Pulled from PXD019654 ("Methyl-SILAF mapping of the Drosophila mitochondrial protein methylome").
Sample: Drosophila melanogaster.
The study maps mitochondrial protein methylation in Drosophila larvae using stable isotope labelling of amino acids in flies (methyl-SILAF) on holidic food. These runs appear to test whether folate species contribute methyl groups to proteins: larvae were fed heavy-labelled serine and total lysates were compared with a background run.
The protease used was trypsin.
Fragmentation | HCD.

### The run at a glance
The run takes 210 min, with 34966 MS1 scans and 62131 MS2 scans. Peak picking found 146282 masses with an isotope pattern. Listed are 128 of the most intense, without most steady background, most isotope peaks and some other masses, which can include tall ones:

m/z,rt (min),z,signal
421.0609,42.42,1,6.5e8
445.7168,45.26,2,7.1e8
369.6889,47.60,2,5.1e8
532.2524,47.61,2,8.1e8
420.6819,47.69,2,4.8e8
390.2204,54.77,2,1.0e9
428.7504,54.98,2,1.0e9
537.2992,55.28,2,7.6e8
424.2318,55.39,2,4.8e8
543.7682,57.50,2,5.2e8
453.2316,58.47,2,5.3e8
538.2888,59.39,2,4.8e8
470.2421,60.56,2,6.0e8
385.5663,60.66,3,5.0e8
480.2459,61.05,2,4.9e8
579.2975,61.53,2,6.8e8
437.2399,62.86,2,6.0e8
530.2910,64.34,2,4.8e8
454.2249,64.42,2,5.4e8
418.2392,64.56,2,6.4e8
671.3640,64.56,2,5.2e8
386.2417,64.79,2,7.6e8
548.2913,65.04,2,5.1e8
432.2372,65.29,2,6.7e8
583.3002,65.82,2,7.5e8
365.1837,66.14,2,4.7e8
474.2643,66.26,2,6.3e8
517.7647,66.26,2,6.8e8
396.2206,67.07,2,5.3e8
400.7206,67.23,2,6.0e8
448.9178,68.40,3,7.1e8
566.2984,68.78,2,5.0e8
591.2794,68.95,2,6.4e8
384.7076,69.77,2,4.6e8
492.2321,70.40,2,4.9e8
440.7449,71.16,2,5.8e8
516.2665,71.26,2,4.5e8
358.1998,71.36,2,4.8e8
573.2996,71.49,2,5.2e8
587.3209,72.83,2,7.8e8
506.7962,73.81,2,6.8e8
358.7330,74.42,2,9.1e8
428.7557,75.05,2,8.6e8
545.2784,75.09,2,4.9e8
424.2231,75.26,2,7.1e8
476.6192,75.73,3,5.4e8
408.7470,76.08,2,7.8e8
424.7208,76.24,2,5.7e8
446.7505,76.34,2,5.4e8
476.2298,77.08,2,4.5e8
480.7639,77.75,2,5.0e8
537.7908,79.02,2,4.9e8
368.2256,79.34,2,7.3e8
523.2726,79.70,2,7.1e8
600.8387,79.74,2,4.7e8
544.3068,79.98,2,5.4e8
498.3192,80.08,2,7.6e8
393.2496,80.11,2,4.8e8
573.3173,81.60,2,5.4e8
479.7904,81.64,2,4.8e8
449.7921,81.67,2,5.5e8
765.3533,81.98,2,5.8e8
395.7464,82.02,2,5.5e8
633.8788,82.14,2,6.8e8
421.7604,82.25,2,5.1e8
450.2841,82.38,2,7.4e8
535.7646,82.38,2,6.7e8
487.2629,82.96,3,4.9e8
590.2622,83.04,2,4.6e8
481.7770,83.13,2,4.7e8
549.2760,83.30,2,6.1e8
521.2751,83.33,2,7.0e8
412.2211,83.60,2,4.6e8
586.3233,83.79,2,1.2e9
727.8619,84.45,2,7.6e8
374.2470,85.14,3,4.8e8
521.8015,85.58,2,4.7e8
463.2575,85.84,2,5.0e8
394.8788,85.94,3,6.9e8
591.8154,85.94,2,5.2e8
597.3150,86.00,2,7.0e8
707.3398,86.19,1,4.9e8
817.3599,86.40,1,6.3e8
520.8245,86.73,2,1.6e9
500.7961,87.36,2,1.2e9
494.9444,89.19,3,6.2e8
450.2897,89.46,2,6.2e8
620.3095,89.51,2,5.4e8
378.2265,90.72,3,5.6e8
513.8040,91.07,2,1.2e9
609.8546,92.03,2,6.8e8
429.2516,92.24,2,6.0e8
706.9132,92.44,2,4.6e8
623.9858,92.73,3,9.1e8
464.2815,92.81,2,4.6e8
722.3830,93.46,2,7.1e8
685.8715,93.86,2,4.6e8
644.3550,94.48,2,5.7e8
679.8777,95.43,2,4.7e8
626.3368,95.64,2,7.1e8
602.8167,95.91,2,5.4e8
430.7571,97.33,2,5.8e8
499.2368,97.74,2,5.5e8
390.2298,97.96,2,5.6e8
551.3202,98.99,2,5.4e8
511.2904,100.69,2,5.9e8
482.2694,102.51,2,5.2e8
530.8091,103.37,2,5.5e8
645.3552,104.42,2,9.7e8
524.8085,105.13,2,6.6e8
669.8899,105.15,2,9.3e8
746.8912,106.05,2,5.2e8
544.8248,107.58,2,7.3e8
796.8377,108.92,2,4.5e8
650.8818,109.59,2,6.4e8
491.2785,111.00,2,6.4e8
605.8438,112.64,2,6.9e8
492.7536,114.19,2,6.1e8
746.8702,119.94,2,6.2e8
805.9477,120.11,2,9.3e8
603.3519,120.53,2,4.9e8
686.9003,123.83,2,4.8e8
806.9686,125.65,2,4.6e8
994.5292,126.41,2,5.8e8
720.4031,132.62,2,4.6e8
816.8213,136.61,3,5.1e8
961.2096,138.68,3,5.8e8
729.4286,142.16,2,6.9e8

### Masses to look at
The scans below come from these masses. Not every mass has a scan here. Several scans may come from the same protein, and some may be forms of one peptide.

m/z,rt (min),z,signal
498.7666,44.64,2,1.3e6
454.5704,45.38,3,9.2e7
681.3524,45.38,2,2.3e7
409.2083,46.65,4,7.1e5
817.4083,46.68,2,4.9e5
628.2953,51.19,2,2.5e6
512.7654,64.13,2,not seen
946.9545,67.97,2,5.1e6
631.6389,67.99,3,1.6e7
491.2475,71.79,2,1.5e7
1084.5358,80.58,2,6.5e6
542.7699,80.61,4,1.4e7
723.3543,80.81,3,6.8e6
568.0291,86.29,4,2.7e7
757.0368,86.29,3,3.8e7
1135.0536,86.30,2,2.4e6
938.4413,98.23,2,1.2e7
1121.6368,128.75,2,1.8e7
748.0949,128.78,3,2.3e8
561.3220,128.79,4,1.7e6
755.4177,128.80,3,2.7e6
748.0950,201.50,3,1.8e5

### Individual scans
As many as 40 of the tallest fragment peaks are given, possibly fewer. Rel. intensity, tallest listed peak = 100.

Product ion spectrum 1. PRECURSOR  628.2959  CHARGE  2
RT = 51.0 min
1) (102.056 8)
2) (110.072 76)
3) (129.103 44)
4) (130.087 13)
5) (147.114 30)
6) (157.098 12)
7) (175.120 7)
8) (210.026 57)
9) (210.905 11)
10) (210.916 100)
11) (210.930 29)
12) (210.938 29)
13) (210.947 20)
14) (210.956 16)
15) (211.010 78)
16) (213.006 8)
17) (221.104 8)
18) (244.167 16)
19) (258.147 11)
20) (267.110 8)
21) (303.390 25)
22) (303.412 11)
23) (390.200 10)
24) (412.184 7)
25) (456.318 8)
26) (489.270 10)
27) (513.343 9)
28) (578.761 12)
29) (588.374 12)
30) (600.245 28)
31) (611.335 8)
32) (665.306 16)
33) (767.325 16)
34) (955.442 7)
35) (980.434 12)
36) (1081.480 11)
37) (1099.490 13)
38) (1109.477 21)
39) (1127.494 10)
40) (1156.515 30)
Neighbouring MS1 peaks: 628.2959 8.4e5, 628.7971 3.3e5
Peptide candidates: {"VGGSSEVEVNEK with a sodium ion in place of a proton (+21.982 Da) (unlocalised)": "90%"}
Peaks accounted for: 102.056 (imm(E)); 129.103 (a_2); 130.087 (y_1-NH3); 147.114 (y_1); 157.098 (b_2); 258.147 (y_2-H2O); 390.200 (y_3); 489.270 (y_4); 578.761 (y_11++); 767.325 (b_8); 955.442 (y_8); 980.434 (b_10); 1081.480 (y_10-H2O); 1099.490 (y_10); 1109.477 (b_11); 1156.515 (y_11)

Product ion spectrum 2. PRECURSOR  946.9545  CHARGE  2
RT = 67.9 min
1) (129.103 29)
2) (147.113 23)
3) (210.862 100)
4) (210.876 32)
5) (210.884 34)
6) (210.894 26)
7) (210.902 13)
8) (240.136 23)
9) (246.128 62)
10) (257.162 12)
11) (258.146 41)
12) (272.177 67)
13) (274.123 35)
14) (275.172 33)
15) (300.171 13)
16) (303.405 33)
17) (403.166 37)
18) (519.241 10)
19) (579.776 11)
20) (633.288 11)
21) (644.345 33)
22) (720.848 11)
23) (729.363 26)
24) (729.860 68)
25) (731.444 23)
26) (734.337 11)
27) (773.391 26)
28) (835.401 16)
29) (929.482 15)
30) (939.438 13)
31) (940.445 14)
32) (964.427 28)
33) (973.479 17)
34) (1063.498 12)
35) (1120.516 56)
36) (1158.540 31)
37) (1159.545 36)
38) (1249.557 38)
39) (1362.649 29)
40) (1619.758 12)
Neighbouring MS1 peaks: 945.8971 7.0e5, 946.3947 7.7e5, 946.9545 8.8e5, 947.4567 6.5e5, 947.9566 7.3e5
Peptide candidates: {"C[Carbamidomethyl]IEKLEGVETTNEDQK": "99%"}
Peaks accounted for: 129.103 (y_1-H2O); 147.113 (y_1); 246.128 (a_2); 257.162 (y_2-H2O); 258.146 (y_2-NH3); 274.123 (b_2); 275.172 (y_2); 403.166 (b_3); 519.241 (y_4); 633.288 (y_5); 644.345 (b_5); 734.337 (y_6); 773.391 (b_6); 929.482 (b_8); 964.427 (y_8); 1063.498 (y_9); 1120.516 (y_10); 1249.557 (y_11); 1362.649 (y_12)

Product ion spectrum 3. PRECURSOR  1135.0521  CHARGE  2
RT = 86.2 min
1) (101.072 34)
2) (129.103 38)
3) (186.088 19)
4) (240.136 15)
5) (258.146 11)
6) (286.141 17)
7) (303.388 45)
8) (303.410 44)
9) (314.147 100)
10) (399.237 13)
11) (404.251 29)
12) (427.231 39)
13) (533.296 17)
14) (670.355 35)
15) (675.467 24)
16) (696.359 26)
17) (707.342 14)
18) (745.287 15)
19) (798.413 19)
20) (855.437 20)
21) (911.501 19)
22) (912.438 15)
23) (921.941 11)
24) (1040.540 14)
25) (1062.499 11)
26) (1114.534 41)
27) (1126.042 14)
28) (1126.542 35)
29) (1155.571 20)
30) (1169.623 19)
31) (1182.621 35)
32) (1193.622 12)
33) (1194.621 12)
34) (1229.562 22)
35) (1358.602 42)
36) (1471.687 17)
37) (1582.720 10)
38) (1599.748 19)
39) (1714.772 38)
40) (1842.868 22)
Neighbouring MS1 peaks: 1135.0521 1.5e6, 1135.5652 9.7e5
Peptide candidates: {"ANQIKDQIEDTTSEYEKEK": "99%"}
Peaks accounted for: 101.072 (imm(Q)); 129.103 (y_1-H2O); 186.088 (b_2); 258.146 (y_2-H2O); 314.147 (b_3); 399.237 (a_4); 404.251 (y_3); 427.231 (b_4); 533.296 (y_4); 670.355 (b_6); 696.359 (y_5); 798.413 (b_7); 911.501 (b_8); 912.438 (y_7); 921.941 (y_15++); 1040.540 (b_9); 1114.534 (y_9); 1126.042 (precursor-H2O++); 1126.542 (precursor-NH3++); 1155.571 (b_10); 1229.562 (y_10); 1358.602 (y_11); 1471.687 (y_12); 1582.720 (y_13-NH3); 1599.748 (y_13); 1714.772 (y_14); 1842.868 (y_15)

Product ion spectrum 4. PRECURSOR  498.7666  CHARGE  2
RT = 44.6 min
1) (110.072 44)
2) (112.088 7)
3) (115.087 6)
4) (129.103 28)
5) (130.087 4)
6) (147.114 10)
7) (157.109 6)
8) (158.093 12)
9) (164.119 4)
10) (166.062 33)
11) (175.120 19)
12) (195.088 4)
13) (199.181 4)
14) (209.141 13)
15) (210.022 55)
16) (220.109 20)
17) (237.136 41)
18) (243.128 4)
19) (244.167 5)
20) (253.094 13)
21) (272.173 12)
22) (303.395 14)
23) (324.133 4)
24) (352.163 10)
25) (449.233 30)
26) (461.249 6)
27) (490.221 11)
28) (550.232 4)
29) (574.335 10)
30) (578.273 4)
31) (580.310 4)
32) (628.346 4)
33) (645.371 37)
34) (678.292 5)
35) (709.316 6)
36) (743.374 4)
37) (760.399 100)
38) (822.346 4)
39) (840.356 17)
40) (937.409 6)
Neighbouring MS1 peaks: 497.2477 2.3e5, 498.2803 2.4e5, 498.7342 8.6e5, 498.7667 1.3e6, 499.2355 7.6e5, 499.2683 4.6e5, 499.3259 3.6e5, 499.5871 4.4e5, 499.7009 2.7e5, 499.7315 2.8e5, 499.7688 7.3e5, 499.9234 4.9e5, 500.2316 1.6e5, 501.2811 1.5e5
Peptide candidates: {"VHDALNATR": "99%"}
Peaks accounted for: 110.072 (imm(H)); 112.088 (imm(R-NH3)); 157.109 (y_1-H2O); 158.093 (y_1-NH3); 175.120 (y_1); 209.141 (a_2); 237.136 (b_2); 253.094 (int(HD)); 324.133 (int(HDA)); 352.163 (b_3); 449.233 (y_8++); 461.249 (y_4); 574.335 (y_5); 628.346 (y_6-NH3); 645.371 (y_6); 743.374 (y_7-NH3); 760.399 (y_7)
Further peaks fit a co-eluting peptide: RMMMQSGR (2+), giving 550.232 (b_4); 578.273 (y_5); 678.292 (b_5); 709.316 (y_6); 822.346 (b_7); 840.356 (y_7)

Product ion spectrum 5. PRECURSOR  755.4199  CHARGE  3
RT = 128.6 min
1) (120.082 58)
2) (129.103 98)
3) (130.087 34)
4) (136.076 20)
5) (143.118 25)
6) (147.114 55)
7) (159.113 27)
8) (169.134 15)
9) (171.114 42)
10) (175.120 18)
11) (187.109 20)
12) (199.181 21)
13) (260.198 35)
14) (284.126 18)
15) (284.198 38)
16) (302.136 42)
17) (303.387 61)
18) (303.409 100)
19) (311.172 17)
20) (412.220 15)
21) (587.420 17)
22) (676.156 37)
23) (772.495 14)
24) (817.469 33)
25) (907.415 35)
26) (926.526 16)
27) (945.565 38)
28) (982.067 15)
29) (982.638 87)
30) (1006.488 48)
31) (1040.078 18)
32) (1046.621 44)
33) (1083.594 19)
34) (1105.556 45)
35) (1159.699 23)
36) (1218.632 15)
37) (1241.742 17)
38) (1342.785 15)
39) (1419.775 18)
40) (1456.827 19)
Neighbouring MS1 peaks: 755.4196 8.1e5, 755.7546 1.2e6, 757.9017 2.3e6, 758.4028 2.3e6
Peptide candidates: {"VSDLGQVGEVVITKDDTLLLK plus a sodium ion in place of a proton (+21.982 Da), site not determined": "90%"}
Peaks accounted for: 129.103 (y_1-H2O); 130.087 (y_1-NH3); 143.118 (int(LG-CO)); 147.114 (y_1); 159.113 (a_2); 171.114 (int(LG)); 187.109 (b_2); 260.198 (y_2); 284.126 (b_3-H2O); 302.136 (b_3); 587.420 (y_5); 817.469 (y_7); 907.415 (b_9); 945.565 (y_8); 982.067 (y_18++); 1006.488 (b_10); 1046.621 (y_9); 1105.556 (b_11); 1159.699 (y_10); 1218.632 (b_12); 1241.742 (y_11-NH3)

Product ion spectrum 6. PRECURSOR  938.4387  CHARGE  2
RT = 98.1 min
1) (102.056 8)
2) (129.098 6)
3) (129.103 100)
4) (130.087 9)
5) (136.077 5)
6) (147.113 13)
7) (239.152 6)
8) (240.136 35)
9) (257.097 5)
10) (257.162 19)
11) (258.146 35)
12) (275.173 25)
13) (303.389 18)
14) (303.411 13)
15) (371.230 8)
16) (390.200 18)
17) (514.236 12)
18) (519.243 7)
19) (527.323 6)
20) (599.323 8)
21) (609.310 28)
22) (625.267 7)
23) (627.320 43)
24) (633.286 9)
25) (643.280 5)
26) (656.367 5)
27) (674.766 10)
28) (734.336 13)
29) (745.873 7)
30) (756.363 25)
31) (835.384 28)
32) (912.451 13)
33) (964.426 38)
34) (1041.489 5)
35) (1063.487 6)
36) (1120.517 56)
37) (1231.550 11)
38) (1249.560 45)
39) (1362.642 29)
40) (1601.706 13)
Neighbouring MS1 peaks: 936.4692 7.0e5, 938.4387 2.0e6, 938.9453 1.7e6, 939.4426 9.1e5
Compared with scan 2, the neutral mass is about 17.03 Da lighter. The peaks in common include that scan's y_4, y_5, y_6, y_8, y_9, y_10, y_11 and y_12. Shifted by that mass: scan 2's b_2 to 257.097, b_5 to 627.320, b_6 to 756.363, b_8 to 912.451.
Peptide candidates: {"C[Pyro-carbamidomethyl]IEKLEGVETTNEDQK": "75%"}
Peaks accounted for: 102.056 (imm(E)); 129.103 (y_1-H2O); 130.087 (y_1-NH3); 147.113 (y_1); 257.097 (b_2); 257.162 (y_2-H2O); 258.146 (y_2-NH3); 275.173 (y_2); 371.230 (int(IEK)); 390.200 (y_3); 514.236 (b_4); 519.243 (y_4); 599.323 (a_5); 609.310 (b_5-H2O); 627.320 (b_5); 633.286 (y_5); 734.336 (y_6); 745.873 (y_13++); 756.363 (b_6); 835.384 (y_7); 912.451 (b_8); 964.426 (y_8); 1041.489 (b_9); 1063.487 (y_9); 1120.517 (y_10); 1231.550 (y_11-H2O); 1249.560 (y_11); 1362.642 (y_12); 1601.706 (b_14)

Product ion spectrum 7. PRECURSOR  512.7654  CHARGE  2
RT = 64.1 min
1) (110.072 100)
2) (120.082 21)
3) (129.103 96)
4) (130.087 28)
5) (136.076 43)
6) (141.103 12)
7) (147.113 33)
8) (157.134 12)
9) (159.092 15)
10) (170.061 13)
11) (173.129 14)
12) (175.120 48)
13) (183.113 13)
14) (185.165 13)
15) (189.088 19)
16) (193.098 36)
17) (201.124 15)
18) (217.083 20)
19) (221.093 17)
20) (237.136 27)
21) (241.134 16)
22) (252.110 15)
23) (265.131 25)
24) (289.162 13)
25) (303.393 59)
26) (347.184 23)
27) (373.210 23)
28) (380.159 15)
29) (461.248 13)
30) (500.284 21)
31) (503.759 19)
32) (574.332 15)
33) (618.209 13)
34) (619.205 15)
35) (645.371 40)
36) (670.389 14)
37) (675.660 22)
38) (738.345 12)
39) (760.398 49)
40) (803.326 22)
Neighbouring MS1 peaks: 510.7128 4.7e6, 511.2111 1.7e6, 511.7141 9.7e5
Relative to scan 4, the neutral mass is about 28.00 Da heavier. Recurring here: scan 4's y_1, y_4, y_5, y_6 and y_7. Moved by the same mass: scan 4's b_2 to 265.131, b_3 to 380.159.
Peptide candidates: {"[Formyl]-VHDALNATR": "85%"}
Peaks accounted for: 110.072 (imm(H)); 175.120 (y_1); 237.136 (a_2); 265.131 (b_2); 380.159 (b_3); 461.248 (y_4); 503.759 (precursor-H2O++); 574.332 (y_5); 645.371 (y_6); 760.398 (y_7)

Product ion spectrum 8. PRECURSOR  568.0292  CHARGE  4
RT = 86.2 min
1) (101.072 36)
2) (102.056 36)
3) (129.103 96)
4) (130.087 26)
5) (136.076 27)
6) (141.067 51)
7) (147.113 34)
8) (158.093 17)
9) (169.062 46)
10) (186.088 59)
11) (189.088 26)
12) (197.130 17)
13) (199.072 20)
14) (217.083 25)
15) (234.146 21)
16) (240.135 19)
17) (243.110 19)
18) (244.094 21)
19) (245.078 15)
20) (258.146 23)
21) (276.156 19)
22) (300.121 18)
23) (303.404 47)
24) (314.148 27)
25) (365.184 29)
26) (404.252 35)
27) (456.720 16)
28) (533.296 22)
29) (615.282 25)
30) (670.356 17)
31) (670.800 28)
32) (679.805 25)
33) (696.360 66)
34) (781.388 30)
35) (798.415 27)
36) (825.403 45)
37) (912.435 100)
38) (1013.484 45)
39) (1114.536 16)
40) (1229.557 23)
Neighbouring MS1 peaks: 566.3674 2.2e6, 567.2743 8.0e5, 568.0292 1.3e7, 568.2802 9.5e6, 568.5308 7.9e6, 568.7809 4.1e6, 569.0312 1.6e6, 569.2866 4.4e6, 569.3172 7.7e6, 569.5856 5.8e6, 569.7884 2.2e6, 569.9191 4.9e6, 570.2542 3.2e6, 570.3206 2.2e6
Same neutral mass as scan 3, at another charge and at about the same time. The peaks in common include scan 3's b_6, b_7, y_3, y_4, y_5, y_7, y_9 and y_10.
Peptide candidates: {"ANQIKDQIEDTTSEYEKEK": "99%"}
Peaks accounted for: 101.072 (imm(Q)); 102.056 (imm(E)); 129.103 (y_1-H2O); 130.087 (y_1-NH3); 136.076 (imm(Y)); 147.113 (y_1); 158.093 (a_2); 169.062 (b_2-NH3); 186.088 (b_2); 189.088 (int(TS)); 199.072 (int(DT-H2O)); 217.083 (int(DT)); 243.110 (int(NQ)); 244.094 (int(DQ)); 245.078 (int(ED)); 258.146 (y_2-H2O); 276.156 (y_2); 314.148 (b_3); 404.252 (y_3); 456.720 (y_7++); 533.296 (y_4); 615.282 (y_10++); 670.356 (b_6); 670.800 (y_11-H2O++); 679.805 (y_11++); 696.360 (y_5); 781.388 (b_7-NH3); 798.415 (b_7); 825.403 (y_6); 912.435 (y_7); 1013.484 (y_8); 1114.536 (y_9); 1229.557 (y_10)

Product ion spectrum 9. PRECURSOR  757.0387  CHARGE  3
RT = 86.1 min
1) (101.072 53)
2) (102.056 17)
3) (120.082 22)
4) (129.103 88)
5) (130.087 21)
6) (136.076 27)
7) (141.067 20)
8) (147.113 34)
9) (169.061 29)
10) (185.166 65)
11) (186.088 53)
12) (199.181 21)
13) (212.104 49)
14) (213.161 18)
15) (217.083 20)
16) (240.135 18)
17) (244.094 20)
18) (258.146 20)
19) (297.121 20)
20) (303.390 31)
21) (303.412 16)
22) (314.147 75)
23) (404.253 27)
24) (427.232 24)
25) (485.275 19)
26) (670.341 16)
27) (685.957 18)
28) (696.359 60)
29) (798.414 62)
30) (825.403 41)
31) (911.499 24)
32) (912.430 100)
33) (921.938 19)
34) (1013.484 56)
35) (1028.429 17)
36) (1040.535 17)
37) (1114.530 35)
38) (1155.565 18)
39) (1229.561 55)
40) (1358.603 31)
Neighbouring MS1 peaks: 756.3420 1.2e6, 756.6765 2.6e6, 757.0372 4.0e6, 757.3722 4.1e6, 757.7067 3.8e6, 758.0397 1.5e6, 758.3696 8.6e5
The same neutral mass as scan 3, at another charge and at about the same time. The peaks in common include that scan's b_10, y_3, y_5, y_7, y_9, y_10, y_11 and y_15++.
Peptide candidates: {"ANQIKDQIEDTTSEYEKEK": "99%"}
Peaks accounted for: 101.072 (imm(Q)); 102.056 (imm(E)); 129.103 (y_1-H2O); 130.087 (y_1-NH3); 136.076 (imm(Y)); 147.113 (y_1); 169.061 (b_2-NH3); 186.088 (b_2); 217.083 (int(DT)); 244.094 (int(DQ)); 258.146 (y_2-H2O); 297.121 (b_3-NH3); 314.147 (b_3); 404.253 (y_3); 427.232 (b_4); 485.275 (int(QIKD)); 696.359 (y_5); 798.414 (b_7); 825.403 (y_6); 911.499 (b_8); 912.430 (y_7); 921.938 (y_15++); 1013.484 (y_8); 1040.535 (b_9); 1114.530 (y_9); 1155.565 (b_10); 1229.561 (y_10); 1358.603 (y_11)

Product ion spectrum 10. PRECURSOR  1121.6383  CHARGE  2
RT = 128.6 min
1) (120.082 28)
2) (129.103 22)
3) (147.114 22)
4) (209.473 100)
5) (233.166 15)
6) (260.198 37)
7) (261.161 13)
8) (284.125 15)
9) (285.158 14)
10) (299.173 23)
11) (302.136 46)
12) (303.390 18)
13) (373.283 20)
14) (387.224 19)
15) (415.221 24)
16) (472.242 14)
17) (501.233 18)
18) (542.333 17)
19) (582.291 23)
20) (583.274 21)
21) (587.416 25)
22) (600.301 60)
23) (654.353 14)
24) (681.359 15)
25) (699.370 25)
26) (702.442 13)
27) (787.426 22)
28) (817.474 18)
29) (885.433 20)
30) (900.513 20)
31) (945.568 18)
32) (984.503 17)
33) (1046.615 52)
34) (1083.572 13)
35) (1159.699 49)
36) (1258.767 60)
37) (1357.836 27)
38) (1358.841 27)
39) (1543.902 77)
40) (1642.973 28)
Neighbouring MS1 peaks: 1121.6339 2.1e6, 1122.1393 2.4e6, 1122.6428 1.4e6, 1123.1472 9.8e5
Compared with scan 5, this peptide measures about 21.98 Da lighter. The peaks in common include that scan's b_3, y_1, y_2, y_5, y_7, y_8, y_9 and y_10. Moved by the same mass: scan 5's b_9 to 885.433, b_10 to 984.503, b_11 to 1083.572.
Peptide candidates: {"VSDLGQVGEVVITKDDTLLLK": "99%"}
Peaks accounted for: 129.103 (y_1-H2O); 147.114 (y_1); 260.198 (y_2); 284.125 (b_3-H2O); 285.158 (int(GQV)); 299.173 (int(LGQ)); 302.136 (b_3); 373.283 (y_3); 387.224 (a_4); 415.221 (b_4); 472.242 (b_5); 582.291 (b_6-H2O); 583.274 (b_6-NH3); 587.416 (y_5); 600.301 (b_6); 681.359 (b_7-H2O); 699.370 (b_7); 702.442 (y_6); 817.474 (y_7); 885.433 (b_9); 945.568 (y_8); 984.503 (b_10); 1046.615 (y_9); 1083.572 (b_11); 1159.699 (y_10); 1258.767 (y_11); 1357.836 (y_12); 1358.841 (y_12 isotope); 1543.902 (y_14); 1642.973 (y_15)

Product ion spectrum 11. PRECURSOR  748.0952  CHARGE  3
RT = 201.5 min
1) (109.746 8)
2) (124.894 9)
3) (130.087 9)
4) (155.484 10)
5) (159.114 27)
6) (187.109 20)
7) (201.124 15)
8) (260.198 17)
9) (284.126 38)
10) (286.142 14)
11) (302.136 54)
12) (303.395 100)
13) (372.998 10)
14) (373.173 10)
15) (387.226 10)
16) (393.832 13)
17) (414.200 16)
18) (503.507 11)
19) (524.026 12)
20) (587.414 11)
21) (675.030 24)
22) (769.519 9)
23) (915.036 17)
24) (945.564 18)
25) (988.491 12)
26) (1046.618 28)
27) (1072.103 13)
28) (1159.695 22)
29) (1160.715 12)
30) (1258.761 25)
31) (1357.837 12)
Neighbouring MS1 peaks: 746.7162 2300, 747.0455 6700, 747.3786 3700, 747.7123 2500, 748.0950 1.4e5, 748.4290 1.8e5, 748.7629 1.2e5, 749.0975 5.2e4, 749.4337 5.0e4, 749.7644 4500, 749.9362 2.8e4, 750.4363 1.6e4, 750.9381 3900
Same neutral mass as scan 10, at another charge, but 73 min later. Shared peaks include that scan's b_3, y_2, y_5, y_8, y_9, y_10, y_11 and y_12.
Peptide candidates: {"VSDLGQVGEVVITKDDTLLLK": "99%"}
Peaks accounted for: 130.087 (y_1-NH3); 159.114 (a_2); 187.109 (b_2); 260.198 (y_2); 284.126 (b_3-H2O); 286.142 (int(DLG)); 302.136 (b_3); 373.173 (int(SDLG)); 414.200 (int(DLGQ)); 587.414 (y_5); 945.564 (y_8); 1046.618 (y_9); 1072.103 (y_20++); 1159.695 (y_10); 1258.761 (y_11); 1357.837 (y_12)

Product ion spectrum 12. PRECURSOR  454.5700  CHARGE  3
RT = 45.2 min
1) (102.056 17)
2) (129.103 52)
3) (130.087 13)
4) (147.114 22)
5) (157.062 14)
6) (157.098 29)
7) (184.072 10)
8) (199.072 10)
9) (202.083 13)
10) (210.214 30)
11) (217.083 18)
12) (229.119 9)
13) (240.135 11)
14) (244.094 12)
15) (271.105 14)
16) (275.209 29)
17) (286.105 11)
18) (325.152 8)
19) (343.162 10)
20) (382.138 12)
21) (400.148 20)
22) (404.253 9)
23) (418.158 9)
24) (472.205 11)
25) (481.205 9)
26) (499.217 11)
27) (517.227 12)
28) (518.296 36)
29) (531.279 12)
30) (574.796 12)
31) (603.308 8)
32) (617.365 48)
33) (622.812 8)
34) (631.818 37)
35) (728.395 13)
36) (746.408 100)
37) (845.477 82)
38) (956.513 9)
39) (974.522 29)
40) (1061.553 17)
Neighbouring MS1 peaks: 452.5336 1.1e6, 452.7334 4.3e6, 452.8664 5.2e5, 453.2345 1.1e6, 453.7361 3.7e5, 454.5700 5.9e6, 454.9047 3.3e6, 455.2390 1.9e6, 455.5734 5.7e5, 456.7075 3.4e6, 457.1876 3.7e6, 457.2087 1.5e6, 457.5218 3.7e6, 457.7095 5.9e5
Compared with scan 1, the neutral mass is about 106.11 Da heavier. Shared peaks include that scan's b_2 and y_1. Moved by the same mass, divided by the ion's charge: scan 1's y_8 to 1061.553 (y_9 here), y_11++ to 631.818 (y_12++ here).
Peptide candidates: {"VGGSSEVEVNEKK": "99%"}
Peaks accounted for: 102.056 (imm(E)); 129.103 (a_2); 130.087 (y_1-NH3); 147.114 (y_1); 157.098 (b_2); 184.072 (int(GGS-H2O)); 199.072 (int(SE-H2O)); 202.083 (int(GGS)); 217.083 (int(SE)); 229.119 (int(EV)); 244.094 (int(NE)); 275.209 (y_2); 325.152 (int(EVN-H2O)); 343.162 (int(EVN)); 404.253 (y_3); 472.205 (int(EVNE)); 499.217 (b_6-H2O); 517.227 (b_6); 518.296 (y_4); 531.279 (y_9++); 574.796 (y_10++); 603.308 (y_11++); 617.365 (y_5); 622.812 (y_12-H2O++); 631.818 (y_12++); 728.395 (y_6-H2O); 746.408 (y_6); 845.477 (y_7); 956.513 (y_8-H2O); 974.522 (y_8); 1061.553 (y_9)

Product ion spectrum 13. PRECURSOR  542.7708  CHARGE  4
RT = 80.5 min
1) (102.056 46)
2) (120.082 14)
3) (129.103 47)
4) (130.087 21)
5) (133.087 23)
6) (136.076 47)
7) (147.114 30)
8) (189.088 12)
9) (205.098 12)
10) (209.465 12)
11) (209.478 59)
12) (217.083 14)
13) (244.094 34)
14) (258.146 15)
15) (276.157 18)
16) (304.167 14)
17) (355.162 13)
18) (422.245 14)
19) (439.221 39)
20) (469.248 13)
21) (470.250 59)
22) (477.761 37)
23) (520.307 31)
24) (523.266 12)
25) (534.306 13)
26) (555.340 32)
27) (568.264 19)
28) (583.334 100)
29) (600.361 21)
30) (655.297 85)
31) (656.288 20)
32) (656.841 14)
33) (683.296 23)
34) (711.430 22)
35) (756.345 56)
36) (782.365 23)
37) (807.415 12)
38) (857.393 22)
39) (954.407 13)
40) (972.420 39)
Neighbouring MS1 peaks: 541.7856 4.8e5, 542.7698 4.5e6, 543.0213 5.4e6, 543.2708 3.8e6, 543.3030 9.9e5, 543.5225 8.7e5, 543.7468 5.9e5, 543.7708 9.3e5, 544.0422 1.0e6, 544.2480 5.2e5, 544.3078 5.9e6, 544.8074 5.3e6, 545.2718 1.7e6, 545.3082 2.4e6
Peptide candidates: {"RANQIKDQIEDTTSEYEK": "99%"}
Peaks accounted for: 102.056 (imm(E)); 129.103 (y_1-H2O); 130.087 (y_1-NH3); 136.076 (imm(Y)); 147.114 (y_1); 189.088 (int(TS)); 217.083 (int(DT)); 244.094 (int(DQ)); 258.146 (y_2-H2O); 276.157 (y_2); 439.221 (y_3); 469.248 (b_8-NH3++); 470.250 (b_4); 477.761 (b_8++); 534.306 (b_9++); 555.340 (a_5); 568.264 (y_4); 583.334 (b_5); 655.297 (y_5); 711.430 (b_6); 756.345 (y_6); 857.393 (y_7); 954.407 (y_8-H2O); 972.420 (y_8)

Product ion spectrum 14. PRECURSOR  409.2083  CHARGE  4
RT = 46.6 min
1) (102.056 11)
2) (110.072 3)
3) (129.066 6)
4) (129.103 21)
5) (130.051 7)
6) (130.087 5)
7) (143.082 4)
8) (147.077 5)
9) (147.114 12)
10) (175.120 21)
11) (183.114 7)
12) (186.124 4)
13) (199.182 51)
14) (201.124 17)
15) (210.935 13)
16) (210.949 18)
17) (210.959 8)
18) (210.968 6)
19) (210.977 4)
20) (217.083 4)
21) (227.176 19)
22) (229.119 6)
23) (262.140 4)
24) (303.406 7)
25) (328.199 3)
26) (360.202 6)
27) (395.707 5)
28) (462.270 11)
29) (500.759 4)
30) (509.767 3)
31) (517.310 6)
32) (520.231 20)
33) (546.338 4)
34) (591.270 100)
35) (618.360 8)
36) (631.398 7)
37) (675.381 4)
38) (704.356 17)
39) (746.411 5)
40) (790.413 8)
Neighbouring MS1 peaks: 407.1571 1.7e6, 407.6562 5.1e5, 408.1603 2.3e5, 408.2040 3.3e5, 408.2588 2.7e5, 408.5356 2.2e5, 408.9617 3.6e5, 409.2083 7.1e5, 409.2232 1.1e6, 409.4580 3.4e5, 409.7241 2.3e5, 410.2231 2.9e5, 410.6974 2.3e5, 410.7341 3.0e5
Peptide candidates: {"VGGSSEVEVN[Deamidated]EKKDR": "90%"}
Peaks accounted for: 102.056 (imm(E)); 129.103 (a_2); 175.120 (y_1); 186.124 (a_3); 395.707 (y_6++); 500.759 (y_8-H2O++); 509.767 (y_8++); 546.338 (y_4); 675.381 (y_5); 790.413 (y_6)

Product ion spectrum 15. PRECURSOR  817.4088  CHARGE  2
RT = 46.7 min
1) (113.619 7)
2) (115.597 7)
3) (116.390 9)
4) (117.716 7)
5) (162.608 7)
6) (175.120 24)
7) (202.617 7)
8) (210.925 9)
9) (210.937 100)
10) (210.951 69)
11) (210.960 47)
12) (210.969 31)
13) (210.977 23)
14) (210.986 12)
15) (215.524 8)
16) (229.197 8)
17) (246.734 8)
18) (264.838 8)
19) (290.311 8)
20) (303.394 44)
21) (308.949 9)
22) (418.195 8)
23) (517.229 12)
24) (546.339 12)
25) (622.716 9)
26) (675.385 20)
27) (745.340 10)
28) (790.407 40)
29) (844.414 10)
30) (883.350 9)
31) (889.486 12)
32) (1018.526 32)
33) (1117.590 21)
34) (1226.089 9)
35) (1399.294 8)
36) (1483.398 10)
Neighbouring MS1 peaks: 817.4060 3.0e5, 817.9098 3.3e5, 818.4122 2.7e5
Same neutral mass as scan 14, in a different charge state and at about the same time. Recurring here: scan 14's y_1, y_4, y_5 and y_6.
Peptide candidates: {"VGGSSEVEVN[Deamidated]EKKDR": "99%"}
Peaks accounted for: 175.120 (y_1); 517.229 (b_6); 546.339 (y_4); 675.385 (y_5); 745.340 (b_8); 790.407 (y_6); 844.414 (b_9); 889.486 (y_7); 1018.526 (y_8); 1117.590 (y_9)

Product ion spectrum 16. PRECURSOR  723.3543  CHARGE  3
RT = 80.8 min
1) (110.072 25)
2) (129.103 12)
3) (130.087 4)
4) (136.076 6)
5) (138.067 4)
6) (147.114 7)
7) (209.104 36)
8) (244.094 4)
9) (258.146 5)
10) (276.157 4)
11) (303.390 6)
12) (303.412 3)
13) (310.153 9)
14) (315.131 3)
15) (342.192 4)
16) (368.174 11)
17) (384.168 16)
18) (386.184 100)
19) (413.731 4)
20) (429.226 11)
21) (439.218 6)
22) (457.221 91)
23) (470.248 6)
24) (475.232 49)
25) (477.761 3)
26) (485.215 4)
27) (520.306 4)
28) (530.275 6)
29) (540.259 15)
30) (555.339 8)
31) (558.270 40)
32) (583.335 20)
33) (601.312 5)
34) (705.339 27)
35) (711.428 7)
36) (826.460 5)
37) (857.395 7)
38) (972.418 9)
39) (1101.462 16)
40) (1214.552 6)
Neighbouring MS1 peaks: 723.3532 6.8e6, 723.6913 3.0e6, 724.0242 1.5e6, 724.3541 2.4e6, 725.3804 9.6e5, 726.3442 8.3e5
Same neutral mass as scan 13, in a different charge state and at about the same time. The peaks in common include that scan's b_5, b_6, b_8++, y_1, y_2, y_3, y_7 and y_8.
Peptide candidates: {"RANQIKDQIEDTTSEYEK": "99%"}
Peaks accounted for: 129.103 (y_1-H2O); 130.087 (y_1-NH3); 136.076 (imm(Y)); 147.114 (y_1); 258.146 (y_2-H2O); 276.157 (y_2); 342.192 (b_3); 413.731 (b_7++); 439.218 (y_3); 470.248 (b_4); 477.761 (b_8++); 555.339 (a_5); 583.335 (b_5); 711.428 (b_6); 826.460 (b_7); 857.395 (y_7); 972.418 (y_8); 1101.462 (y_9); 1214.552 (y_10)

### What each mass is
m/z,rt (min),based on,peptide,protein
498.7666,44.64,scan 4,VHDALNATR,Hsp60A
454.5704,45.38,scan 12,VGGSSEVEVNEKK,Hsp60A
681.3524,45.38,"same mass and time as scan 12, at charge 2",VGGSSEVEVNEKK,Hsp60A
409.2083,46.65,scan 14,VGGSSEVEVN[Deamidated]EKKDR,Hsp60A
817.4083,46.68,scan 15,VGGSSEVEVN[Deamidated]EKKDR,Hsp60A
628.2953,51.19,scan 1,VGGSSEVEVNEK with a sodium ion in place of a proton (+21.982 Da); the site is not settled,Hsp60A
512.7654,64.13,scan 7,[Formyl]-VHDALNATR,Hsp60A
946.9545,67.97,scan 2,C[Carbamidomethyl]IEKLEGVETTNEDQK,Hsp60A
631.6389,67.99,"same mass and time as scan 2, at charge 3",C[Carbamidomethyl]IEKLEGVETTNEDQK,Hsp60A
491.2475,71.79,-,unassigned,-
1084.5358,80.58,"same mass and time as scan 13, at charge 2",RANQIKDQIEDTTSEYEK,Hsp60A
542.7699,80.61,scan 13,RANQIKDQIEDTTSEYEK,Hsp60A
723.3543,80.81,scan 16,RANQIKDQIEDTTSEYEK,Hsp60A
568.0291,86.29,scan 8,ANQIKDQIEDTTSEYEKEK,Hsp60A
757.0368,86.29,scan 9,ANQIKDQIEDTTSEYEKEK,Hsp60A
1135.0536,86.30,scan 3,ANQIKDQIEDTTSEYEKEK,Hsp60A
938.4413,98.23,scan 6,C[Pyro-carbamidomethyl]IEKLEGVETTNEDQK (uncertain),"Hsp60A, if the peptide is right"
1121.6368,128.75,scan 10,VSDLGQVGEVVITKDDTLLLK,Hsp60A
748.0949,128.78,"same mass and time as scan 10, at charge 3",VSDLGQVGEVVITKDDTLLLK,Hsp60A
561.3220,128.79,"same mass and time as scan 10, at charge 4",VSDLGQVGEVVITKDDTLLLK,Hsp60A
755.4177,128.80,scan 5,VSDLGQVGEVVITKDDTLLLK with a sodium ion in place of a proton (+21.982 Da); the site is not settled,Hsp60A
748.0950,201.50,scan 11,VSDLGQVGEVVITKDDTLLLK,Hsp60A

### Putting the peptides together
- Scans 1, 2, 3, 4, 5, 7, 8, 9, 10, 11, 12, 13, 14, 15 and 16: 8 peptides of Heat shock protein 60A (Hsp60A, O02649). These scans cover residues 335-355, 366-385, 402-425 and 443-458 of its 573 residues. Scan 6 may belong here too.